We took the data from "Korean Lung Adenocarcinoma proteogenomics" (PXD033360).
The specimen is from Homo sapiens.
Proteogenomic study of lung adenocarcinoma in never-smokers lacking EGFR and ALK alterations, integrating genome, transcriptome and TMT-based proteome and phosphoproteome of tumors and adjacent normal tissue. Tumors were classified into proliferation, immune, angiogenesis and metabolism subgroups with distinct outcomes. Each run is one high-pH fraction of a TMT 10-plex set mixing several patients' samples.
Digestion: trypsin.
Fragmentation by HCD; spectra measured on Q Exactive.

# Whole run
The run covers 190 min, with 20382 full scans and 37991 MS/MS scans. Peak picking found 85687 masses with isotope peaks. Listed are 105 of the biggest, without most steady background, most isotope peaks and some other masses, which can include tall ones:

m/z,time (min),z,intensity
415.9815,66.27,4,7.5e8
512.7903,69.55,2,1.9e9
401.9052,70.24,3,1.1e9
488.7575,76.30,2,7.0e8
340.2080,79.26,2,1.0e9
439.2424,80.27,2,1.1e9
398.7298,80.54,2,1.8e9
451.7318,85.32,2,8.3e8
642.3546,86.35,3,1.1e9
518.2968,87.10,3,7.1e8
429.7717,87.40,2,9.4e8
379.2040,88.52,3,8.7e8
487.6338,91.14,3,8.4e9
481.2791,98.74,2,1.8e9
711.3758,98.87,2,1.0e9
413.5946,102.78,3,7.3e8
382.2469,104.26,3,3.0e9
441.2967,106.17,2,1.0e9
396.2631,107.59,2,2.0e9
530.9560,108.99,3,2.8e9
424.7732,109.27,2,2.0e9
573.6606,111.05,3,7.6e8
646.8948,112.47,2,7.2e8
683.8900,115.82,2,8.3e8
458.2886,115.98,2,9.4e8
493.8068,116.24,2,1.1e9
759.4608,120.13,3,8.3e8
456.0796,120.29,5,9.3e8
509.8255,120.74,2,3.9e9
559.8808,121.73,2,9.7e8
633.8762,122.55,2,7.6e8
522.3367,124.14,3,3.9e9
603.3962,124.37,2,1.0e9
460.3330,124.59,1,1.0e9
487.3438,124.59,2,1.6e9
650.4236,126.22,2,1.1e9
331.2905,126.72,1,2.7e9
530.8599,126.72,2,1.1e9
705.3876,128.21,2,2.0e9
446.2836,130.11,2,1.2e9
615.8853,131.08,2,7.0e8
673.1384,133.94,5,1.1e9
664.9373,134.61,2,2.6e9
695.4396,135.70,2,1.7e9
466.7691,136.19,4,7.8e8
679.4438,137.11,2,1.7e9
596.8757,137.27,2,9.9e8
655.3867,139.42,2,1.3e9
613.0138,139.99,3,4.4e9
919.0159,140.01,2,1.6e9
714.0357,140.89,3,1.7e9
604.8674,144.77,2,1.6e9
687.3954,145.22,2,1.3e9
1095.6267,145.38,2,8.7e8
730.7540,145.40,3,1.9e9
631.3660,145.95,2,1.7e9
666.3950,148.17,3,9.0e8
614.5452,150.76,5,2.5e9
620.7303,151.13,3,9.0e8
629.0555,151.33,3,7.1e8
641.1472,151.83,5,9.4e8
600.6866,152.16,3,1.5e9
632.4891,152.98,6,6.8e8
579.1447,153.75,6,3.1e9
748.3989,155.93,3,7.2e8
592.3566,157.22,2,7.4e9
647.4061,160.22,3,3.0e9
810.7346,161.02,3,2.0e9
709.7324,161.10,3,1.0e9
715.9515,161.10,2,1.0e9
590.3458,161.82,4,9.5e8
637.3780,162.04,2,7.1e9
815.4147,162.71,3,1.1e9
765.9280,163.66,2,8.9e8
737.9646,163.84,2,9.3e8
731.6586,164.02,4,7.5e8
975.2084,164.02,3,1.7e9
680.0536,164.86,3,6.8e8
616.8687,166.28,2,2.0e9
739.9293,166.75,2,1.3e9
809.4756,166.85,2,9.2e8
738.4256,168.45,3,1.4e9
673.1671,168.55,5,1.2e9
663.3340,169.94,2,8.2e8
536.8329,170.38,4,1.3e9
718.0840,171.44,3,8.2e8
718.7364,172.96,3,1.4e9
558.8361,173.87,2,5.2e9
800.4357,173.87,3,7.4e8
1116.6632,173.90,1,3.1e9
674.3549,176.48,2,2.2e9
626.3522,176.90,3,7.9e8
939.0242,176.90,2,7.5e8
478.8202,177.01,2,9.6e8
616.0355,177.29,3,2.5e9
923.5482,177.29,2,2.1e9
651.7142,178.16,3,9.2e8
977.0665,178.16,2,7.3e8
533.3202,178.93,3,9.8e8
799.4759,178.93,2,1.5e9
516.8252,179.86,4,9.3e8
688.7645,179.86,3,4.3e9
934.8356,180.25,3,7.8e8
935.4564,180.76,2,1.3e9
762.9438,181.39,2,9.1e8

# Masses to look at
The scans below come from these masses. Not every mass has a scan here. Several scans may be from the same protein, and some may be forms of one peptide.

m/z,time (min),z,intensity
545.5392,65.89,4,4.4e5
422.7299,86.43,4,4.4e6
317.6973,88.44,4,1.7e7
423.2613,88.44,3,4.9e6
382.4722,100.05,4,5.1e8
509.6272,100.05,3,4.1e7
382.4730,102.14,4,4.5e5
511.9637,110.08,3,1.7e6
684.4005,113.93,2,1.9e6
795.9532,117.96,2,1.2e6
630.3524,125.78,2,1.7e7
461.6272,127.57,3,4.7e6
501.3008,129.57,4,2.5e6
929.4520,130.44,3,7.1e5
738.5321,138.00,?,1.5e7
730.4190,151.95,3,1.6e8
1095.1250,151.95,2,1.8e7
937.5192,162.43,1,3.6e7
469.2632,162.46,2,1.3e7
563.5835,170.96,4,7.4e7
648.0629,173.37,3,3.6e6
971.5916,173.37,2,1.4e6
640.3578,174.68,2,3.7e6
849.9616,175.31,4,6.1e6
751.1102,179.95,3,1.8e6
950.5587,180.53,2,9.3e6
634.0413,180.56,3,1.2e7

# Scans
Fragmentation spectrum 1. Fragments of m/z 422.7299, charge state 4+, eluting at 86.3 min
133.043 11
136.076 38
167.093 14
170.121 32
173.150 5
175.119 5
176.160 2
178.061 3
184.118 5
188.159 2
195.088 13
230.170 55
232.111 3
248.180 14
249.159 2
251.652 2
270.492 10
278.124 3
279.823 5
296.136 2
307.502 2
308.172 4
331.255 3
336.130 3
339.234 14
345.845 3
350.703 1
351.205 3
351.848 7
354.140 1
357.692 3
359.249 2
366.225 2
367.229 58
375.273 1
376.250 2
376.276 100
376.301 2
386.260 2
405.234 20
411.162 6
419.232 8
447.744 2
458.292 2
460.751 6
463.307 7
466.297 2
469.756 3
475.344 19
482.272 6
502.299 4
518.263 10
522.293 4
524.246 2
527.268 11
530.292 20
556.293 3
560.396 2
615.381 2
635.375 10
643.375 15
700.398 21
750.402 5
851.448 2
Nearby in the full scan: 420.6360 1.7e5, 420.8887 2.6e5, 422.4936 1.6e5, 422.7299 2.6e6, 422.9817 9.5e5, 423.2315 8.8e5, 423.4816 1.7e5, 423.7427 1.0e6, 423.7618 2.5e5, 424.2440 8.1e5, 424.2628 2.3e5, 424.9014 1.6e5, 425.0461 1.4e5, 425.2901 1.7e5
Peak assignments: y1 = 376.276 | b1 = 367.229 | tag ion = 230.170 | imm(Y) = 136.076 | b4 = 700.398 | b2 = 530.292 | y2 = 475.344 | b3 = 643.375 | a1 = 339.234 | int(GH-CO) = 167.093 | int(GH) = 195.088 | b7²⁺ = 527.268 | imm(C(cam)) = 133.043 | b7-H2O²⁺ = 518.263 | y3 = 635.375 | b5²⁺ = 419.232 | b7³⁺ = 351.848 | int(GHTD) = 411.162 | b6-H2O²⁺ = 460.751 | b1²⁺ = 184.118 | y4 = 750.402 | b5³⁺ = 279.823 | int(LGH) = 308.172 | a2 = 502.299 | int(GHT-H2O) = 278.124 | int(HTD-H2O) = 336.130 | b6²⁺ = 469.756 | y5 = 851.448 | int(GHT) = 296.136 | y1-NH3 = 359.249 | a3 = 615.381 | int(HTD) = 354.140 | b4²⁺ = 350.703
Leading candidate: [+229.1629]-HYLGHTDC[+57.0215]VK[+229.1629] (confident)
Protein: Echinoderm microtubule-associated protein-like 4 (EML4, Q9HC35)

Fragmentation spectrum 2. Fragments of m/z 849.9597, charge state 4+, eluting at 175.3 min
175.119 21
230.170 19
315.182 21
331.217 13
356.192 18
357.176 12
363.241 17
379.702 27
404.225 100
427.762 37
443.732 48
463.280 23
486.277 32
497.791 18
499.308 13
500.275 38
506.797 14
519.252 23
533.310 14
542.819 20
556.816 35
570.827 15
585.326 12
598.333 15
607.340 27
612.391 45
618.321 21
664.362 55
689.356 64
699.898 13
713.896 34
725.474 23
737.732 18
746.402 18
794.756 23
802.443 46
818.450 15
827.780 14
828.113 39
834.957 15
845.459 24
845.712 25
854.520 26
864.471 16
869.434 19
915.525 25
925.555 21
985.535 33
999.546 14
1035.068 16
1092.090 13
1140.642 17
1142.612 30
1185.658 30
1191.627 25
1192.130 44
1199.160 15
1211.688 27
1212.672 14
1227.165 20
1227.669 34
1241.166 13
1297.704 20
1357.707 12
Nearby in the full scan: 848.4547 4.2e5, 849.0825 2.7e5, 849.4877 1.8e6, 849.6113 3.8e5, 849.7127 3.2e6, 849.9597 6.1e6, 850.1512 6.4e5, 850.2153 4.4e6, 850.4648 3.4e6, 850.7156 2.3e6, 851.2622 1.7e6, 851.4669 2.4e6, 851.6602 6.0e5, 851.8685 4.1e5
Peak assignments: y4 = 404.225 | y7 = 689.356 | b9²⁺ = 664.362 | b5²⁺ = 443.732 | y8 = 802.443 | b19²⁺ isotope = 1192.130 | b20³⁺ isotope = 828.113 | b6²⁺ = 500.275 | b7²⁺ = 556.816 | b10²⁺ = 713.896 | y19²⁺ = 985.535 | y22²⁺ = 1142.612 | y12 = 1185.658 | b8²⁺ = 607.340 | b4²⁺ = 379.702 | y9 = 915.525 | b19²⁺ = 1191.627 | prec-NH3⁴⁺ isotope = 845.712 | prec-NH3⁴⁺ = 845.459 | y5 = 519.252 | b19³⁺ = 794.756 | y6 = 618.321 | y1 = 175.119 | b3²⁺ = 315.182 | b21²⁺ = 1297.704 | tag ion = 230.170 | b5-NH3 = 869.434 | b17³⁺ = 737.732 | y17²⁺ = 864.471 | y20²⁺ = 1035.068 | y23²⁺ = 1199.160 | b12²⁺ = 834.957 | b8-H2O²⁺ = 598.333 | b6 = 999.546 | b20³⁺ = 827.780 | b20²⁺ = 1241.166 | y21²⁺ = 1092.090 | y14 = 1357.707
Leading candidate: [+229.1629]-QRDEQLLTNVLETLRGDGNVLIAVDTAGR picked at isotope +1 (fairly confident)
Protein: Cleavage and polyadenylation specificity factor subunit 2 (CPSF2, Q9P2I0)

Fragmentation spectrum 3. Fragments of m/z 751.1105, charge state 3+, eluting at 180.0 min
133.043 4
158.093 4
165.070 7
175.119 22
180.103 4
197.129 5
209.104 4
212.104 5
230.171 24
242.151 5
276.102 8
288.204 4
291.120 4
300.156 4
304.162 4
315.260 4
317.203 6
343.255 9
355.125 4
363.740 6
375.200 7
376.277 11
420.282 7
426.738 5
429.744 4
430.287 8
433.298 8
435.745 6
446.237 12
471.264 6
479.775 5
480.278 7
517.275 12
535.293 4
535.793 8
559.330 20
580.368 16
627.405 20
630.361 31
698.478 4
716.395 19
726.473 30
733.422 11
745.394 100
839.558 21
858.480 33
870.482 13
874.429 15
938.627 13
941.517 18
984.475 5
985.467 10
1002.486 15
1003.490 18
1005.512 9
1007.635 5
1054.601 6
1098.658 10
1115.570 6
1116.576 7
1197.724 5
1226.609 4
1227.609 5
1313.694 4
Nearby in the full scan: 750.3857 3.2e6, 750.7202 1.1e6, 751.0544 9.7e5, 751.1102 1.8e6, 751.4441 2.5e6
Peak assignments: b5 = 726.473 | tag ion = 230.171 | b6 = 839.558 | b4 = 627.405 | y4-NH3 = 716.395 | y6 = 941.517 | y3 = 580.368 | b7 = 938.627 | y5 = 870.482 | y4 = 733.422 | y1 = 376.277 | b8 = 1098.658 | b1 = 343.255 | y2 = 433.298 | y5²⁺ = 435.745 | y7 = 1054.601 | y6²⁺ = 471.264 | b9 = 1197.724 | a5 = 698.478 | a1 = 315.260 | imm(C(cam)) = 133.043 | y9 = 1313.694
Leading candidate: [+229.1629]-LLGNVLVC[+57.0215]VLAHH[+15.9949]FGK[+229.1629] (leaning)
Protein: Hemoglobin subunit beta (HBB, P68871) (or a close relative), if the peptide is right

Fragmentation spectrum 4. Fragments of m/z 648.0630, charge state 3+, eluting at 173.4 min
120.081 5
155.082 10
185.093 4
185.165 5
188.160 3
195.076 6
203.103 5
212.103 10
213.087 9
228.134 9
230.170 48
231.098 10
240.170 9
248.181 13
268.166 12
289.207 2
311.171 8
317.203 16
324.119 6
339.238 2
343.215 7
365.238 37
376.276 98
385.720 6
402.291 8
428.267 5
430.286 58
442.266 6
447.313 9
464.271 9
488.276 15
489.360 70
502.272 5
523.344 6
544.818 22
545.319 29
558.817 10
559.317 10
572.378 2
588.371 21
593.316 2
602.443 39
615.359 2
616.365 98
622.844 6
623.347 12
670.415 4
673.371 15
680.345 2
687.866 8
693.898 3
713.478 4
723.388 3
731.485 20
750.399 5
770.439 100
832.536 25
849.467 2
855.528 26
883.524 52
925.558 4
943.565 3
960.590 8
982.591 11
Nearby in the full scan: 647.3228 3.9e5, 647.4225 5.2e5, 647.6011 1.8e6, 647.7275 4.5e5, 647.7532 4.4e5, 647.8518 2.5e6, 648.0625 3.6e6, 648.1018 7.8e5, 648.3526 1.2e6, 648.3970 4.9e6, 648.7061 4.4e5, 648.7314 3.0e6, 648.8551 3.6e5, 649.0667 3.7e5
Peak assignments: b5 = 770.439 | b3 = 616.365 | y1 = 376.276 | y2 = 489.360 | b2 = 430.286 | b6 = 883.524 | tag ion = 230.170 | y3 = 602.443 | a6 = 855.528 | y5 = 832.536 | a3 = 588.371 | y4 = 731.485 | b1 = 317.203 | int(PGI) = 268.166 | b7 = 982.591 | int(TE) = 231.098 | int(PG) = 155.082 | int(VQ) = 228.134 | int(TE-H2O) = 213.087 | y6 = 960.590 | a2 = 402.291 | int(IVQT) = 442.266 | int(TE-CO) = 203.103 | y4-H2O = 713.478 | y6-NH3 = 943.565 | a1 = 289.207
Leading candidate: [+229.1629]-SLWPGIVQTELLK[+229.1629] (confident)
Protein: Dehydrogenase/reductase SDR family member 1 (DHRS1, Q96LJ7)

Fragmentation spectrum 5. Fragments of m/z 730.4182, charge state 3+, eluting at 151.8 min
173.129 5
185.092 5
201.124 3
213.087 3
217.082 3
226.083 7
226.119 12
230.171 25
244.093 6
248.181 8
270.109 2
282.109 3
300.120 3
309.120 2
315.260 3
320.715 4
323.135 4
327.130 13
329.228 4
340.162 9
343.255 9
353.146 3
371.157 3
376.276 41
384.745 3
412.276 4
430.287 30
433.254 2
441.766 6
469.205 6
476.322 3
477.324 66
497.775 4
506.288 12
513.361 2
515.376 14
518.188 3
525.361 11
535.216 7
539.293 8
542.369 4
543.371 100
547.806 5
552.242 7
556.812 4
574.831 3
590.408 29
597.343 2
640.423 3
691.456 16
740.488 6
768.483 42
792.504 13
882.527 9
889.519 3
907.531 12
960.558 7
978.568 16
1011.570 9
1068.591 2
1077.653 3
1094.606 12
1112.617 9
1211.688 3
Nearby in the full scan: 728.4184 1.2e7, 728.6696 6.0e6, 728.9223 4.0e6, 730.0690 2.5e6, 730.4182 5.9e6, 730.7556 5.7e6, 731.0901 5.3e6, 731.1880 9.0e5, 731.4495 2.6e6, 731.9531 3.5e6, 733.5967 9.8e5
Peak assignments: b3 = 543.371 | y2 = 477.324 | b5 = 768.483 | y1 = 376.276 | b2 = 430.287 | y3 = 590.408 | tag ion = 230.171 | y7 = 978.568 | y4 = 691.456 | a3 = 515.376 | y5 = 792.504 | y6 = 907.531 | b8-H2O = 1094.606 | int(PQ) = 226.119 | b3-H2O = 525.361 | b1 = 343.255 | b6 = 882.527 | b7 = 1011.570 | int(PQN) = 340.162 | b8 = 1112.617 | int(NE-H2O) = 226.083 | y7-H2O = 960.558 | int(NE) = 244.093 | int(PQNE) = 469.205 | a5 = 740.488 | int(SL-CO) = 173.129 | b2-H2O = 412.276 | y6-H2O = 889.519 | int(SL) = 201.124 | b9 = 1211.688 | a1 = 315.260 | b4 = 640.423 | int(DT) = 217.082
Leading candidate: [+229.1629]-LSLPQNETVADTTLTK[+229.1629] (confident)
Protein: Echinoderm microtubule-associated protein-like 4 (EML4, Q9HC35)

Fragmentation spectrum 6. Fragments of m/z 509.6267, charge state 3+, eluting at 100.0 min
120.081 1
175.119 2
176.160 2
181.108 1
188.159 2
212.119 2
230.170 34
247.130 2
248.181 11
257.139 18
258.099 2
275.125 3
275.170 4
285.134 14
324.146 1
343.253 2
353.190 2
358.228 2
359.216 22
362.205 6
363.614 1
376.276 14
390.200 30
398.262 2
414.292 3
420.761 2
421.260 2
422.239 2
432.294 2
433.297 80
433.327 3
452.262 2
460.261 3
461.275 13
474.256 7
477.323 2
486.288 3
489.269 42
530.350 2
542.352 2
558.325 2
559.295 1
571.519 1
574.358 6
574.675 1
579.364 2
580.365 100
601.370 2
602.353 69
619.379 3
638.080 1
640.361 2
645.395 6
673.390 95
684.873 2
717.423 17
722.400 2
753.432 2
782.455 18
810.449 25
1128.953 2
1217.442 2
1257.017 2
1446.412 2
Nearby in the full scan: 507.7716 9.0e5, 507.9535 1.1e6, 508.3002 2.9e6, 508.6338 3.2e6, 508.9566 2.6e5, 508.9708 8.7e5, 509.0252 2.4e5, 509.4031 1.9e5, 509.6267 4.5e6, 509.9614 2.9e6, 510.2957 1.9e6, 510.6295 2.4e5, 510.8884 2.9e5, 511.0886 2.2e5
Peak assignments: y3 = 580.365 | b4 = 673.390 | y2 = 433.297 | b3 = 602.353 | b2 = 489.269 | tag ion = 230.170 | b1 = 390.200 | b5 = 810.449 | y4²⁺ = 359.216 | a5 = 782.455 | int(HF-CO) = 257.139 | y4 = 717.423 | int(HF) = 285.134 | y1 = 376.276 | a2 = 461.275 | b6²⁺ = 474.256 | a1 = 362.205 | a4 = 645.395 | a3 = 574.358 | int(HH) = 275.125 | int(HH-CO) = 247.130 | imm(F) = 120.081
Leading candidate: [+229.1629]-C[+57.0215]VLAHHFGK[+229.1629] (confident)
Protein: Hemoglobin subunit beta (HBB, P68871) (or a close relative)

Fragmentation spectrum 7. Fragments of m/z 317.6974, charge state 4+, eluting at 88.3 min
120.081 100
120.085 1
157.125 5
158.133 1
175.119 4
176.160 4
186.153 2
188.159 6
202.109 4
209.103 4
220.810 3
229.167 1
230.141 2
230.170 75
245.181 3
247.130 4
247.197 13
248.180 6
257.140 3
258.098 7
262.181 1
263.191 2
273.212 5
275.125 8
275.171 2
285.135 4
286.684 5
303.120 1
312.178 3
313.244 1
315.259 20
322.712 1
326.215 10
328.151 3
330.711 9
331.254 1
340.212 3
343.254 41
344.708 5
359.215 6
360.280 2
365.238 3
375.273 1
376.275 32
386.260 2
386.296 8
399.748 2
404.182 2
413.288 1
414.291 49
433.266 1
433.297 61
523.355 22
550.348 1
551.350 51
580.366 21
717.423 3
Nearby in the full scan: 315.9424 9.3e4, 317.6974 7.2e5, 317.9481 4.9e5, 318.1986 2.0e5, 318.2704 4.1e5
Against scan 6, this peptide measures about 259.10 Da lighter. The peaks in common include that scan's y1, y2, y3, y4 and y4²⁺. Moved by the same mass, divided by the ion's charge: scan 6's b3 to 343.254 (b1 here), b4 to 414.291 (b2 here), b5 to 551.350 (b3 here), b6²⁺ to 344.708 (b4²⁺ here).
Peak assignments: imm(F) = 120.081 | tag ion = 230.170 | y2 = 433.297 | b3 = 551.350 | b2 = 414.291 | b1 = 343.254 | y1 = 376.275 | a3 = 523.355 | y3 = 580.366 | a1 = 315.259 | int(HH) = 275.125 | a2 = 386.296 | y4²⁺ = 359.215 | b4²⁺ = 344.708 | int(HF) = 285.135 | int(AH) = 209.103 | int(HH-CO) = 247.130 | int(HF-CO) = 257.140 | y4 = 717.423 | b4³⁺ = 230.141
Leading candidate: [+229.1629]-LAHHFGK[+229.1629] (confident)
Protein: Hemoglobin subunit beta (HBB, P68871) (or a close relative)

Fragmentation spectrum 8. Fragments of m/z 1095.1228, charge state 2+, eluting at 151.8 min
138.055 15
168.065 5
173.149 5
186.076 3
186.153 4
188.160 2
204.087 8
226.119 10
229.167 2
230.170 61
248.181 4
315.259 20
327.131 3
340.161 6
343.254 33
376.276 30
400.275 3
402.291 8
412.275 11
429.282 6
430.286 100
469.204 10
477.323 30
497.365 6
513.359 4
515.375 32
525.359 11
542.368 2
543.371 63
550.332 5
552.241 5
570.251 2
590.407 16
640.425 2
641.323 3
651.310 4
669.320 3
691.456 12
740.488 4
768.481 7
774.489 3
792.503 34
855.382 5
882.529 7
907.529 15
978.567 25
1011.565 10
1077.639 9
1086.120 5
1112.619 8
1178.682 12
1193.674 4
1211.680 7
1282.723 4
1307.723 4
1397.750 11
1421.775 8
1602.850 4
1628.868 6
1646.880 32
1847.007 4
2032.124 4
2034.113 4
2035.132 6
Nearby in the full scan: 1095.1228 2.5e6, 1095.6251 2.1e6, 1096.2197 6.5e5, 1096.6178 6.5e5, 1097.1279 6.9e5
The same neutral mass as scan 5, in a different charge state and at about the same time. Recurring here: scan 5's b9, y1, y2, y3, y4, y5, y6 and y7.
Peak assignments: b2 = 430.286 | b3 = 543.371 | tag ion = 230.170 | y5 = 792.503 | b1 = 343.254 | a3 = 515.375 | y13 = 1646.880 | y1 = 376.276 | y2 = 477.323 | y7 = 978.567 | a1 = 315.259 | y3 = 590.407 | y6 = 907.529 | y9 = 1178.682 | y4 = 691.456 | b11 = 1397.750 | b3-H2O = 525.359 | b2-H2O = 412.275 | b7 = 1011.565 | int(PQNE) = 469.204 | int(PQ) = 226.119 | y8 = 1077.639 | y11 = 1421.775 | a2 = 402.291 | b8 = 1112.619 | b6 = 882.529 | b5 = 768.481 | b9 = 1211.680 | y13-H2O = 1628.868 | int(PQN) = 340.161 | prec-H2O²⁺ = 1086.120 | y10 = 1307.723 | b9-H2O = 1193.674 | b10 = 1282.723 | y15 = 1847.007 | a5 = 740.488 | int(PQNETV) = 669.320 | y5-H2O = 774.489 | int(PQNET) = 570.251 | b4 = 640.425
Leading candidate: [+229.1629]-LSLPQNETVADTTLTK[+229.1629] (confident)
Protein: Echinoderm microtubule-associated protein-like 4 (EML4, Q9HC35)

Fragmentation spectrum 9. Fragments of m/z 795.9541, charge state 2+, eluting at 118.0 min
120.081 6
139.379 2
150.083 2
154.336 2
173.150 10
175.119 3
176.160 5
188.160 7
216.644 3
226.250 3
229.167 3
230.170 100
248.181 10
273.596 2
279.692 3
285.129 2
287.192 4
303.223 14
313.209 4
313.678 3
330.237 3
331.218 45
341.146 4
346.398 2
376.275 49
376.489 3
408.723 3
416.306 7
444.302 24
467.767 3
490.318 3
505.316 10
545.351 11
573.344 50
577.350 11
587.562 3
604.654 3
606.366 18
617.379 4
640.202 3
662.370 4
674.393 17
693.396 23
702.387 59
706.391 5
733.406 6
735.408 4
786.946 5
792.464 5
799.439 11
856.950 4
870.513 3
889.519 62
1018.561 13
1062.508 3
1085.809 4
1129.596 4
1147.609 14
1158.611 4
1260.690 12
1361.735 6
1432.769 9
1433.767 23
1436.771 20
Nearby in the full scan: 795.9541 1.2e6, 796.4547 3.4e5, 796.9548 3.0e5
Peak assignments: tag ion = 230.170 | y6 = 889.519 | b4 = 702.387 | b3 = 573.344 | y1 = 376.275 | b1 = 331.218 | b2 = 444.302 | y4 = 693.396 | y3 = 606.366 | a4 = 674.393 | a1 = 303.223 | y8 = 1147.609 | y7 = 1018.561 | y9 = 1260.690 | b5 = 799.439 | a3 = 545.351 | y2 = 505.316 | a2 = 416.306 | prec-H2O²⁺ = 786.946 | y5 = 792.464 | y8-H2O = 1129.596
Leading candidate: [+229.1629]-TLEEPVSTEK[+229.1629] (confident)
Protein: Protein SCAF11 (SCAF11, Q99590)

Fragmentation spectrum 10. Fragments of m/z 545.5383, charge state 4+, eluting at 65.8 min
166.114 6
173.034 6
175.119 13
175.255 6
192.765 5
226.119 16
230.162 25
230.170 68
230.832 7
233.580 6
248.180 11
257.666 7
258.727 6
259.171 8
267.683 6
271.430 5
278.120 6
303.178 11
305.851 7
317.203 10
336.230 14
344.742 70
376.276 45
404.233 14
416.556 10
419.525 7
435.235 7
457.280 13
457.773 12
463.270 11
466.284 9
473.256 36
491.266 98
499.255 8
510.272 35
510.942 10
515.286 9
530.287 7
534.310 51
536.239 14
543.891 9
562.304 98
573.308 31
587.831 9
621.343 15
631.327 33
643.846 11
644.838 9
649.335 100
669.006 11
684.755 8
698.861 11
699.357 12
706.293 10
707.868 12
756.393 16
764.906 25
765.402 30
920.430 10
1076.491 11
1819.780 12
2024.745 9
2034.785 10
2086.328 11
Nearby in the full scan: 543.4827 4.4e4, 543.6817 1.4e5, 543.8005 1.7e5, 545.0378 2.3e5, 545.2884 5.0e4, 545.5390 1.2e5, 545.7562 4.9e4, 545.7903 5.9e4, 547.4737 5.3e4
Peak assignments: b5 = 649.335 | b3 = 491.266 | b4 = 562.304 | y3²⁺ = 344.742 | tag ion = 230.170 | a4 = 534.310 | y1 = 376.276 | b3-H2O = 473.256 | y10³⁺ = 510.272 | b5-H2O = 631.327 | y10²⁺ isotope = 765.402 | y3³⁺ = 230.162 | y10²⁺ = 764.906 | int(PQ) = 226.119 | y10-NH3²⁺ = 756.393 | a5 = 621.343 | b2 = 404.233 | y3-NH3²⁺ = 336.230 | y5-H2O²⁺ = 457.280 | y5-NH3²⁺ = 457.773 | y9-NH3²⁺ = 707.868 | a3 = 463.270 | b1 = 317.203 | y5²⁺ = 466.284 | y7²⁺ = 587.831 | y6-NH3²⁺ = 515.286 | y8³⁺ = 435.235
Leading candidate: [+229.1629]-SSSASPQEQDQDRRK[+229.1629] picked at isotope +2 (confident)
Protein: DNA-directed RNA polymerase, mitochondrial (POLRMT, O00411)

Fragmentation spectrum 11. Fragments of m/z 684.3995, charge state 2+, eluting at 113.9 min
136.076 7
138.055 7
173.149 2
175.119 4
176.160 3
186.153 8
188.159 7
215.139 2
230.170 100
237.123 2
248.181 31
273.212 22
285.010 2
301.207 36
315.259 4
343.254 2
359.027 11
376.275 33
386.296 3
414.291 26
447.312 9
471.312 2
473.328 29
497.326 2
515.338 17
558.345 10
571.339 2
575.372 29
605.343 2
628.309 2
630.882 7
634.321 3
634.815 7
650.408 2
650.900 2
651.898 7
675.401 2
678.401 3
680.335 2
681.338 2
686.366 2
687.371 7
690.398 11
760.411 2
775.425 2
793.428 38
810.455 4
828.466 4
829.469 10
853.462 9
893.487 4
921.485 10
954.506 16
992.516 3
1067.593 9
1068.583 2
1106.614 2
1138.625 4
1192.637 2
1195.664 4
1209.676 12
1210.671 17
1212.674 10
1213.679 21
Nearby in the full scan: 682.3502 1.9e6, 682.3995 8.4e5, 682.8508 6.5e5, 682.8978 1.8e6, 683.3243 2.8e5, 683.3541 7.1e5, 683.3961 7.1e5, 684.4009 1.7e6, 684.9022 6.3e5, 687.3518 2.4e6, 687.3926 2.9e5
Peak assignments: tag ion = 230.170 | b5 = 793.428 | b1 = 301.207 | y1 = 376.275 | y3 = 575.372 | b2 = 414.291 | a1 = 273.212 | b3 = 515.338 | y6 = 954.506 | y4 = 690.398 | b6 = 921.485 | y3-NH3 = 558.345 | y2 = 447.312 | y5 = 853.462 | y7 = 1067.593 | imm(Y) = 136.076 | a6 = 893.487 | b7 = 992.516 | a2 = 386.296 | b4 = 678.401 | prec-H2O²⁺ = 675.401 | a4 = 650.408 | b3-H2O = 497.326 | b5-H2O = 775.425 | int(LT) = 215.139
Leading candidate: [+229.1629]-ALTYDQAK[+229.1629] (confident)
Protein: Replication factor C subunit 1 (RFC1, P35251)

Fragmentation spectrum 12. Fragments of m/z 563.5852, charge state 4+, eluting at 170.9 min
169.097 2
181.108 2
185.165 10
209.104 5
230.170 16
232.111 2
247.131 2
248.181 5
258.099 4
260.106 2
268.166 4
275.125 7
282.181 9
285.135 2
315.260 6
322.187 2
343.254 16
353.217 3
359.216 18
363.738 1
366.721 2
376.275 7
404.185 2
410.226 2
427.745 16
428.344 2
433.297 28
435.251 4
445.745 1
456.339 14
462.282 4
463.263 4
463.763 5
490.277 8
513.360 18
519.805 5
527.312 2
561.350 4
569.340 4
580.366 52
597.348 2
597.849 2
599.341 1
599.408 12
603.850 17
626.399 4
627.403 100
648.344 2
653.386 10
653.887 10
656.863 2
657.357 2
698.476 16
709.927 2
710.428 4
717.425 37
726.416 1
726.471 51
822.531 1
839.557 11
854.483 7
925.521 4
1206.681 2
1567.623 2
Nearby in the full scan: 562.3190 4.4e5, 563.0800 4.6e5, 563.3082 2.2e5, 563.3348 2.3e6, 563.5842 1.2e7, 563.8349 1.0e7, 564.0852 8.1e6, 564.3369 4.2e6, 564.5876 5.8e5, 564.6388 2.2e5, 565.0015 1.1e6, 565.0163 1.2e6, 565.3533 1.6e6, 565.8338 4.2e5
Peak assignments: no ion series assigned
Leading candidate: unassigned

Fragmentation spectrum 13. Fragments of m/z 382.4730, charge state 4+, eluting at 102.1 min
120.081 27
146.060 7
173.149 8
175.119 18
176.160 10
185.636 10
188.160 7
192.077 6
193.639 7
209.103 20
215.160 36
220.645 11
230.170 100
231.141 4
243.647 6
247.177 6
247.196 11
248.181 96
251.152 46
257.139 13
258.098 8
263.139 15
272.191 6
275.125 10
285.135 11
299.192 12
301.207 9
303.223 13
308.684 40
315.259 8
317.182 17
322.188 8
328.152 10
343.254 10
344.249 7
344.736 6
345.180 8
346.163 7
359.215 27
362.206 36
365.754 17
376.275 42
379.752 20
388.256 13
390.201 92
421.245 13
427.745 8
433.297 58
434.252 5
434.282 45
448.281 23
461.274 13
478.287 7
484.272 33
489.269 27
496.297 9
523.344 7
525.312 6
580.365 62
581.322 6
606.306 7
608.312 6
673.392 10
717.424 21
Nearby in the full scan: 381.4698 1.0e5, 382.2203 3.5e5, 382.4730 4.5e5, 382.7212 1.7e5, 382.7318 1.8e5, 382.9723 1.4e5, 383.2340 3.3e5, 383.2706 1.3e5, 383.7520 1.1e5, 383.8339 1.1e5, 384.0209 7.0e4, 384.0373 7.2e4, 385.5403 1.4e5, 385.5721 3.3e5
The same neutral mass as scan 6, at another charge, but 2 min later. Shared peaks include that scan's b1, b2, b4, y1, y2, y3, y4 and y4²⁺.
Peak assignments: tag ion = 230.170 | b1 = 390.201 | y3 = 580.365 | y2 = 433.297 | y1 = 376.275 | a1 = 362.206 | imm(F) = 120.081 | y4²⁺ = 359.215 | b2 = 489.269 | y4 = 717.424 | a2 = 461.274 | b4 = 673.392 | y5²⁺ = 427.745 | int(LAH) = 322.188 | int(AHH) = 346.163
Leading candidate: [+229.1629]-C[+57.0215]VLAHHFGK[+229.1629] (confident)
Protein: Hemoglobin subunit beta (HBB, P68871) (or a close relative)

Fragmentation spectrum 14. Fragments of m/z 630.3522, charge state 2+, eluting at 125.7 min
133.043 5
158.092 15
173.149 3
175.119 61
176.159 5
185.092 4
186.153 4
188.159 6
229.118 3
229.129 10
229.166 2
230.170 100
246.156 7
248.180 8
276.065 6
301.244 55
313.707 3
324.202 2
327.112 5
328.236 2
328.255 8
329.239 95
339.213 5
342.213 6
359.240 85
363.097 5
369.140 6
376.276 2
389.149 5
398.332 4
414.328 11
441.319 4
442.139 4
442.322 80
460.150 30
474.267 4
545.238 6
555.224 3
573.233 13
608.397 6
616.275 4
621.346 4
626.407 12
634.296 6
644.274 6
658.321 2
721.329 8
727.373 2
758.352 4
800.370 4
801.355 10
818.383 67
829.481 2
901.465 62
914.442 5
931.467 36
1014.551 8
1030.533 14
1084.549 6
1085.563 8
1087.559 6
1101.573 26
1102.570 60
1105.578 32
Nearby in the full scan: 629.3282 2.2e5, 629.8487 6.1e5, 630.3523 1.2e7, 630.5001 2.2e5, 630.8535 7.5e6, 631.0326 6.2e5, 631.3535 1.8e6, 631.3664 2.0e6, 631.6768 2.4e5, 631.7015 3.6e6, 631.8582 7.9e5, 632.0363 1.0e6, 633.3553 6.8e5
Peak assignments: tag ion = 230.170 | b1 = 329.239 | y3 = 359.240 | b2 = 442.322 | y7 = 818.383 | b6 = 901.465 | y1 = 175.119 | a1 = 301.244 | y8 = 931.467 | int(PSC[+57.0215]D) = 460.150 | y1-NH3 = 158.092 | int(PSC[+57.0215]DL) = 573.233 | b4 = 626.407 | a2 = 414.328 | y2-NH3 = 229.129 | y7-NH3 = 801.355 | b7 = 1014.551 | y6 = 721.329 | y2 = 246.156 | int(PSC[+57.0215]DLA) = 644.274 | b4-H2O = 608.397 | int(C[+57.0215]D) = 276.065 | y3-NH3 = 342.213 | y5 = 634.296 | int(SC[+57.0215]D) = 363.097 | y8-NH3 = 914.442 | imm(C(cam)) = 133.043 | int(C[+57.0215]DL) = 389.149 | y7-H2O = 800.370 | int(PS) = 185.092 | y4 = 474.267 | prec-H2O²⁺ = 621.346 | int(DL) = 229.118
Leading candidate: [+229.1629]-VLPSC[+57.0215]DLAR (confident)
Protein: Dehydrogenase/reductase SDR family member 1 (DHRS1, Q96LJ7)

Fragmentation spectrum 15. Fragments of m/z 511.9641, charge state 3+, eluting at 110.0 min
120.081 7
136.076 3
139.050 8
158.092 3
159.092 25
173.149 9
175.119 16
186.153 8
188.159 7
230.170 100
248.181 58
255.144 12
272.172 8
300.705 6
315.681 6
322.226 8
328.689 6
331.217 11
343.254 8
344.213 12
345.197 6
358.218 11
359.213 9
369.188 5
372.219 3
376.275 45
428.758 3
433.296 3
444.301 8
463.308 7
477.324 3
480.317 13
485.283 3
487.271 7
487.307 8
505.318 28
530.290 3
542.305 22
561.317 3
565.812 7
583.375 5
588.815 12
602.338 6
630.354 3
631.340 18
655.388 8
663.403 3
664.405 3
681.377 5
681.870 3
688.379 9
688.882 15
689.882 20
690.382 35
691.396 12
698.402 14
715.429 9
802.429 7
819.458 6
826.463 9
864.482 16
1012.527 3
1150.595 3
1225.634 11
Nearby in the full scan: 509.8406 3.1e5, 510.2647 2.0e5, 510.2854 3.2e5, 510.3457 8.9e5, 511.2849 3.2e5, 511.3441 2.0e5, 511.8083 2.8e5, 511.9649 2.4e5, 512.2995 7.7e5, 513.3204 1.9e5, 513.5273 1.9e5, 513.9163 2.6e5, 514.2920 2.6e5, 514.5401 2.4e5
Peak assignments: tag ion = 230.170 | y1 = 376.275 | y2 = 505.318 | imm(W) = 159.092 | b4-NH3 = 698.402 | y3 = 691.396 | b4²⁺ = 358.218 | b1 = 331.217 | b4 = 715.429 | b5-NH3 = 826.463 | y2-H2O = 487.307 | b2 = 444.301 | y4-NH3 = 802.429 | y7²⁺ = 602.338 | b3²⁺ = 300.705 | y4 = 819.458 | b3-NH3 = 583.375
Leading candidate: [+229.1629]-TLRDQWEK[+229.1629] (confident)
Protein: DNA-directed RNA polymerase, mitochondrial (POLRMT, O00411)

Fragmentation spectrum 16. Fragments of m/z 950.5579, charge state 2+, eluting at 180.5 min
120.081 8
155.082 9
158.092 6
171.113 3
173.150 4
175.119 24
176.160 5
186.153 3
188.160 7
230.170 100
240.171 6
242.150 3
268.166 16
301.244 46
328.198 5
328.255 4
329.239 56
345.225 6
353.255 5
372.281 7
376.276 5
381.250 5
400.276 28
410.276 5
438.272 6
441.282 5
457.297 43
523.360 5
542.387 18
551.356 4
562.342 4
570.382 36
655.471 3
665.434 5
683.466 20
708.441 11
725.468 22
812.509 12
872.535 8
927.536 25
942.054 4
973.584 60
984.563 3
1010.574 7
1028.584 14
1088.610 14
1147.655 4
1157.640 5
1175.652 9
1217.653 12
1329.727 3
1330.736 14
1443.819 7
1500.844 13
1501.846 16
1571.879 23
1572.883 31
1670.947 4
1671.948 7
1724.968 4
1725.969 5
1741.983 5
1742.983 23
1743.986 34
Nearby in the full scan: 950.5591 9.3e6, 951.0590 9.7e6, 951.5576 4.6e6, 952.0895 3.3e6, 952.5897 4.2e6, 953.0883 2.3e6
Peak assignments: tag ion = 230.170 | y9 = 973.584 | b1 = 329.239 | a1 = 301.244 | b3 = 457.297 | b4 = 570.382 | y15 isotope = 1572.883 | b2 = 400.276 | b7 = 927.536 | y1 = 175.119 | y15 = 1571.879 | y7 = 725.468 | b5 = 683.466 | a4 = 542.387 | int(PGL) = 268.166 | y14 isotope = 1501.846 | y10 = 1088.610 | y12 = 1330.736 | b8 = 1028.584 | y14 = 1500.844 | b6 = 812.509 | y11 = 1217.653 | y7-NH3 = 708.441 | int(PG) = 155.082 | b9 = 1175.652 | imm(F) = 120.081 | y8 = 872.535 | b8-H2O = 1010.574 | y13 = 1443.819 | a2 = 372.281 | y3 = 345.225 | int(PGLLG) = 438.272 | y1-NH3 = 158.092 | b9-H2O = 1157.640 | int(PGLL) = 381.250 | y3-NH3 = 328.198 | y4-NH3 = 441.282 | prec-NH3²⁺ = 942.054 | a9 = 1147.655 | int(PGLLGL) = 551.356 | int(GL) = 171.113 | b11 = 1329.727 | int(AGL) = 242.150 | a5 = 655.471
Leading candidate: [+229.1629]-VAGLLEDTFPGLLGLR (confident)
Protein: Insulin-like growth factor-binding protein complex acid labile subunit (IGFALS, P35858)

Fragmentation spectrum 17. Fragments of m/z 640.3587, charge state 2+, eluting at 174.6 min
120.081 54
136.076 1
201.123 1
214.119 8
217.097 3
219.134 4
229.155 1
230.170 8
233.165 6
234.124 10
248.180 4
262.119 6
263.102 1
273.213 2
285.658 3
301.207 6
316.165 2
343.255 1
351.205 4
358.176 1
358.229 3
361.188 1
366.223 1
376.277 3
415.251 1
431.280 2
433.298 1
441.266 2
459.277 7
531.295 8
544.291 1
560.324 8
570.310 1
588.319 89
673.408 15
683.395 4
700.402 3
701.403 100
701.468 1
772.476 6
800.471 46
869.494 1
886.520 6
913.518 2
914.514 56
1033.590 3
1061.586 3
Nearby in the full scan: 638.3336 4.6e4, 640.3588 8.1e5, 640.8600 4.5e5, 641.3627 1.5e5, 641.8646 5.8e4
Peak assignments: b5 = 701.403 | b4 = 588.319 | b7 = 914.514 | imm(F) = 120.081 | b6 = 800.471 | a5 = 673.408 | int(NF-CO) = 234.124 | a4 = 560.324 | tag ion = 230.170 | int(VN) = 214.119 | b3 = 459.277 | a7 = 886.520 | b1 = 301.207 | int(NF) = 262.119 | a6 = 772.476 | y2 = 219.134 | b5-H2O = 683.395 | b2 = 358.229 | b8 = 1061.586 | a8 = 1033.590 | b3-H2O = 441.266 | a3 = 431.280 | a1 = 273.213 | y2-H2O = 201.123 | int(VNF) = 361.188 | b4-H2O = 570.310
Leading candidate: [+229.1629]-AGTELVNFLS (confident)
Protein: Apolipoprotein A-II (APOA2, P02652)

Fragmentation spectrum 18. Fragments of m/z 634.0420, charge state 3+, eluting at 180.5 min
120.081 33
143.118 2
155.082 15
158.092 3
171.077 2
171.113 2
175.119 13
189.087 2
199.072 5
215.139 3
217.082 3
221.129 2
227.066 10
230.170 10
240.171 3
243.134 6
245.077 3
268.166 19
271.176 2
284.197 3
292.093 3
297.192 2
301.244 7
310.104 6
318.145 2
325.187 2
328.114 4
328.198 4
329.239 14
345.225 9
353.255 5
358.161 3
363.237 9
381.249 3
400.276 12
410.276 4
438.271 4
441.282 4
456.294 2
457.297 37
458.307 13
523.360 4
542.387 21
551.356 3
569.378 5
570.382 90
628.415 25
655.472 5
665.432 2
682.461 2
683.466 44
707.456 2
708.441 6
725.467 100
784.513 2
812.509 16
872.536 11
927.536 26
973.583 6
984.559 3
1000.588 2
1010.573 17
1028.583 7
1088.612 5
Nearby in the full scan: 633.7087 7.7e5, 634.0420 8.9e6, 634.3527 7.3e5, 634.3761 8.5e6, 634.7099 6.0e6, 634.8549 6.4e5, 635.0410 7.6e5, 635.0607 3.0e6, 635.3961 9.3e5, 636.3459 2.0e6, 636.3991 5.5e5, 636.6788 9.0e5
The same neutral mass as scan 16, in a different charge state and at about the same time. Recurring here: that scan's b7, b8, y1, y3, y7, y8, y9 and y10.
Peak assignments: y7 = 725.467 | b4 = 570.382 | b5 = 683.466 | b3 = 457.297 | imm(F) = 120.081 | b7 = 927.536 | y6 = 628.415 | a4 = 542.387 | int(PGL) = 268.166 | b8-H2O = 1010.573 | b6 = 812.509 | int(PG) = 155.082 | b1 = 329.239 | y1 = 175.119 | y4 = 458.307 | b2 = 400.276 | y8 = 872.536 | int(ED-H2O) = 227.066 | tag ion = 230.170 | y7²⁺ = 363.237 | y3 = 345.225 | a1 = 301.244 | b8 = 1028.583 | y7-NH3 = 708.441 | y9 = 973.583 | int(LE) = 243.134 | int(DT-H2O) = 199.072 | y10 = 1088.612 | a5 = 655.472 | y3-NH3 = 328.198 | y4-NH3 = 441.282 | int(PGLLG) = 438.271 | y1-NH3 = 158.092 | int(DT) = 217.082 | int(ED) = 245.077 | int(PGLL) = 381.249 | int(LED) = 358.161 | int(PGLLGL) = 551.356 | int(LE-CO) = 215.139 | int(GLL) = 284.197 | int(DT-CO) = 189.087 | a8 = 1000.588 | int(GL-CO) = 143.118 | a6 = 784.513 | y2-NH3 = 271.176 | int(GL) = 171.113
Leading candidate: [+229.1629]-VAGLLEDTFPGLLGLR (confident)
Protein: Insulin-like growth factor-binding protein complex acid labile subunit (IGFALS, P35858)

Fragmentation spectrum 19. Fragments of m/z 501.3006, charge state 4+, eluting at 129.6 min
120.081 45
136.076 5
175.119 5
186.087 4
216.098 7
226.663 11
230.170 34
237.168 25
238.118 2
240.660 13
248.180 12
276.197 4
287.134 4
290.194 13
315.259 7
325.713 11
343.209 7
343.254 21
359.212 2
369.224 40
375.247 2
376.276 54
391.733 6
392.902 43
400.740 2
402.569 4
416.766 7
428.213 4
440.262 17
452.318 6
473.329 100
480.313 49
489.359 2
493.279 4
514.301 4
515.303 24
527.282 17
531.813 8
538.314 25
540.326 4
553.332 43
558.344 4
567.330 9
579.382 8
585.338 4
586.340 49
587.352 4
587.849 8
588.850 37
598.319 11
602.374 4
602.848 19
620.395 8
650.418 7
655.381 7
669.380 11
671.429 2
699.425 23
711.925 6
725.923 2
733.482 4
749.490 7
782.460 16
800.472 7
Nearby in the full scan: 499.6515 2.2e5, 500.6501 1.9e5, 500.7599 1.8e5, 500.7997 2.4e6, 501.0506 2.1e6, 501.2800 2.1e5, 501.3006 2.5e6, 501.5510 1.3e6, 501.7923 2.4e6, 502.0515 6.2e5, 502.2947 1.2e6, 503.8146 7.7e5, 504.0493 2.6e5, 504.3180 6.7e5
Peak assignments: y2 = 473.329 | y1 = 376.276 | b2 = 480.313 | imm(F) = 120.081 | tag ion = 230.170 | y2²⁺ = 237.168 | b1 = 343.254 | b2²⁺ = 240.660 | b3²⁺ = 290.194 | b4²⁺ = 325.713 | y3 = 620.395 | b3 = 579.382 | b4 = 650.418 | a1 = 315.259 | b5 = 749.490 | b6-H2O²⁺ = 416.766 | a2 = 452.318 | y4 = 733.482 | b5²⁺ = 375.247
Leading candidate: [+229.1629]-IHVAVTEM[+15.9949]AALFPK[+229.1629] picked at isotope +1 (fairly confident)
Protein: ARF GTPase-activating protein GIT2 (GIT2, Q14161)

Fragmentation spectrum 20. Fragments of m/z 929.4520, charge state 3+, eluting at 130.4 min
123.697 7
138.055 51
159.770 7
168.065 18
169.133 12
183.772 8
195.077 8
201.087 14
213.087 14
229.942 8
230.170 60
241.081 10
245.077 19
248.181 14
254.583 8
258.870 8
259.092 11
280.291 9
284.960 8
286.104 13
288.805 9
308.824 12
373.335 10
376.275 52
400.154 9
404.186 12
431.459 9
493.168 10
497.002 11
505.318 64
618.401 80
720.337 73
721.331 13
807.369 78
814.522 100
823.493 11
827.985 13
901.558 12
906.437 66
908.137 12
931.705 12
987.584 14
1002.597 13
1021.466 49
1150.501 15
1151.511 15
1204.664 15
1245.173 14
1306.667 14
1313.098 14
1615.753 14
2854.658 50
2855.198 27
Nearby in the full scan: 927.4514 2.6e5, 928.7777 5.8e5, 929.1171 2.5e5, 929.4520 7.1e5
Peak assignments: y5 = 814.522 | y3 = 618.401 | b6 = 807.369 | b5 = 720.337 | b7 = 906.437 | y2 = 505.318 | tag ion = 230.170 | y1 = 376.275 | b8 = 1021.466 | int(DE) = 245.077 | b9 isotope = 1151.511 | b9 = 1150.501 | y9 = 1204.664 | int(AE) = 201.087 | y7 = 1002.597 | y6 = 901.558 | int(EE) = 259.092 | int(EE-H2O) = 241.081
Leading candidate: [+229.1629]-SSSNDSVDEETAESDTSPVLEK[+229.1629] picked at isotope +2 (confident)
Protein: Protein SCAF11 (SCAF11, Q99590)

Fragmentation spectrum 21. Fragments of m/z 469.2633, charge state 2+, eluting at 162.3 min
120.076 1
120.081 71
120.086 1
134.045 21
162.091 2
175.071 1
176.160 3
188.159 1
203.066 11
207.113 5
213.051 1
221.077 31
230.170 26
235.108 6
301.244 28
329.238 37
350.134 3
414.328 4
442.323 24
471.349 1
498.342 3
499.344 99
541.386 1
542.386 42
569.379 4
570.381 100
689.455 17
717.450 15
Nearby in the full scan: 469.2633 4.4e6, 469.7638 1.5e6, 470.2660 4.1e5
Peak assignments: b4 = 570.381 | b3 = 499.344 | imm(F) = 120.081 | a4 = 542.386 | b1 = 329.238 | y2 = 221.077 | a1 = 301.244 | tag ion = 230.170 | b2 = 442.323 | y1 = 134.045 | a5 = 689.455 | b5 = 717.450 | y2-H2O = 203.066 | int(FS) = 235.108 | int(FS-CO) = 207.113 | a2 = 414.328 | y3-H2O = 350.134 | a3 = 471.349
Leading candidate: [+229.1629]-VLGAFSD (confident)
Protein: Hemoglobin subunit beta (HBB, P68871) (or a close relative)

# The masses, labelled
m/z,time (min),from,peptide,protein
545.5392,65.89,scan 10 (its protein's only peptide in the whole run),[+229.1629]-SSSASPQEQDQDRRK[+229.1629] picked at isotope +2,POLRMT (rests on one peptide)
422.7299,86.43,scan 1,[+229.1629]-HYLGHTDC[+57.0215]VK[+229.1629],EML4
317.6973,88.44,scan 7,[+229.1629]-LAHHFGK[+229.1629],HBB (or a close relative)
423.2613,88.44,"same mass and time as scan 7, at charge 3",[+229.1629]-LAHHFGK[+229.1629],HBB (or a close relative)
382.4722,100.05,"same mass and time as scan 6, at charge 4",[+229.1629]-C[+57.0215]VLAHHFGK[+229.1629],HBB (or a close relative)
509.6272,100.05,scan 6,[+229.1629]-C[+57.0215]VLAHHFGK[+229.1629],HBB (or a close relative)
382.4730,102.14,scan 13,[+229.1629]-C[+57.0215]VLAHHFGK[+229.1629],HBB (or a close relative)
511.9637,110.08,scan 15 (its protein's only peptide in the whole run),[+229.1629]-TLRDQWEK[+229.1629],POLRMT (rests on one peptide)
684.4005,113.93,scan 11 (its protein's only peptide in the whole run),[+229.1629]-ALTYDQAK[+229.1629],RFC1 (rests on one peptide)
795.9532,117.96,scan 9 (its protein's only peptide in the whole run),[+229.1629]-TLEEPVSTEK[+229.1629],SCAF11 (rests on one peptide)
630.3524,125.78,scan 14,[+229.1629]-VLPSC[+57.0215]DLAR,DHRS1
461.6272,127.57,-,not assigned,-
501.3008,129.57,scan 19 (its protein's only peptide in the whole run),[+229.1629]-IHVAVTEM[+15.9949]AALFPK[+229.1629] picked at isotope +1,GIT2 (rests on one peptide)
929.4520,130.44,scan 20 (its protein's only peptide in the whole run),[+229.1629]-SSSNDSVDEETAESDTSPVLEK[+229.1629] picked at isotope +2,SCAF11 (rests on one peptide)
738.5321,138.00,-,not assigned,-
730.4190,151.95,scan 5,[+229.1629]-LSLPQNETVADTTLTK[+229.1629],EML4
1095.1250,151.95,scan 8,[+229.1629]-LSLPQNETVADTTLTK[+229.1629],EML4
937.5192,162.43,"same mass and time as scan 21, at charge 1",[+229.1629]-VLGAFSD,HBB (or a close relative)
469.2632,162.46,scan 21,[+229.1629]-VLGAFSD,HBB (or a close relative)
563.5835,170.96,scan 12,not assigned,-
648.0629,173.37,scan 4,[+229.1629]-SLWPGIVQTELLK[+229.1629],DHRS1
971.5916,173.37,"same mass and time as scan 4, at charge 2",[+229.1629]-SLWPGIVQTELLK[+229.1629],DHRS1
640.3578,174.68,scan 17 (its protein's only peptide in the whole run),[+229.1629]-AGTELVNFLS,APOA2 (rests on one peptide)
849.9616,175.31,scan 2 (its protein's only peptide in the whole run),[+229.1629]-QRDEQLLTNVLETLRGDGNVLIAVDTAGR picked at isotope +1,CPSF2 (rests on one peptide)
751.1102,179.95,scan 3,[+229.1629]-LLGNVLVC[+57.0215]VLAHH[+15.9949]FGK[+229.1629] (uncertain),"HBB (or a close relative), if the peptide is right"
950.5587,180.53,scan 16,[+229.1629]-VAGLLEDTFPGLLGLR,IGFALS
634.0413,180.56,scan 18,[+229.1629]-VAGLLEDTFPGLLGLR,IGFALS

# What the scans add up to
- Scans 1, 5 and 8: 2 peptides of Echinoderm microtubule-associated protein-like 4 (EML4, Q9HC35). These scans cover residues 304-313 and 868-883 of its 981 residues.
- Scans 4 and 14: 2 peptides of Dehydrogenase/reductase SDR family member 1 (DHRS1, Q96LJ7). These scans cover residues 190-202 and 252-260 of its 313 residues.
- Scans 6, 7, 13 and 21: 3 peptides of Hemoglobin subunit beta (HBB, P68871). These scans cover residues 68-74 and 113-121 of its 147 residues. 1 of the peptides could also come from a close relative. Scan 3 may belong here too.
- Scans 9 and 20: 2 peptides of Protein SCAF11 (SCAF11, Q99590). These scans cover residues 400-421 and 1451-1460 of its 1463 residues.
- Scans 10 and 15: 2 peptides of DNA-directed RNA polymerase, mitochondrial (POLRMT, O00411). These scans cover residues 41-55 and 436-443 of its 1230 residues.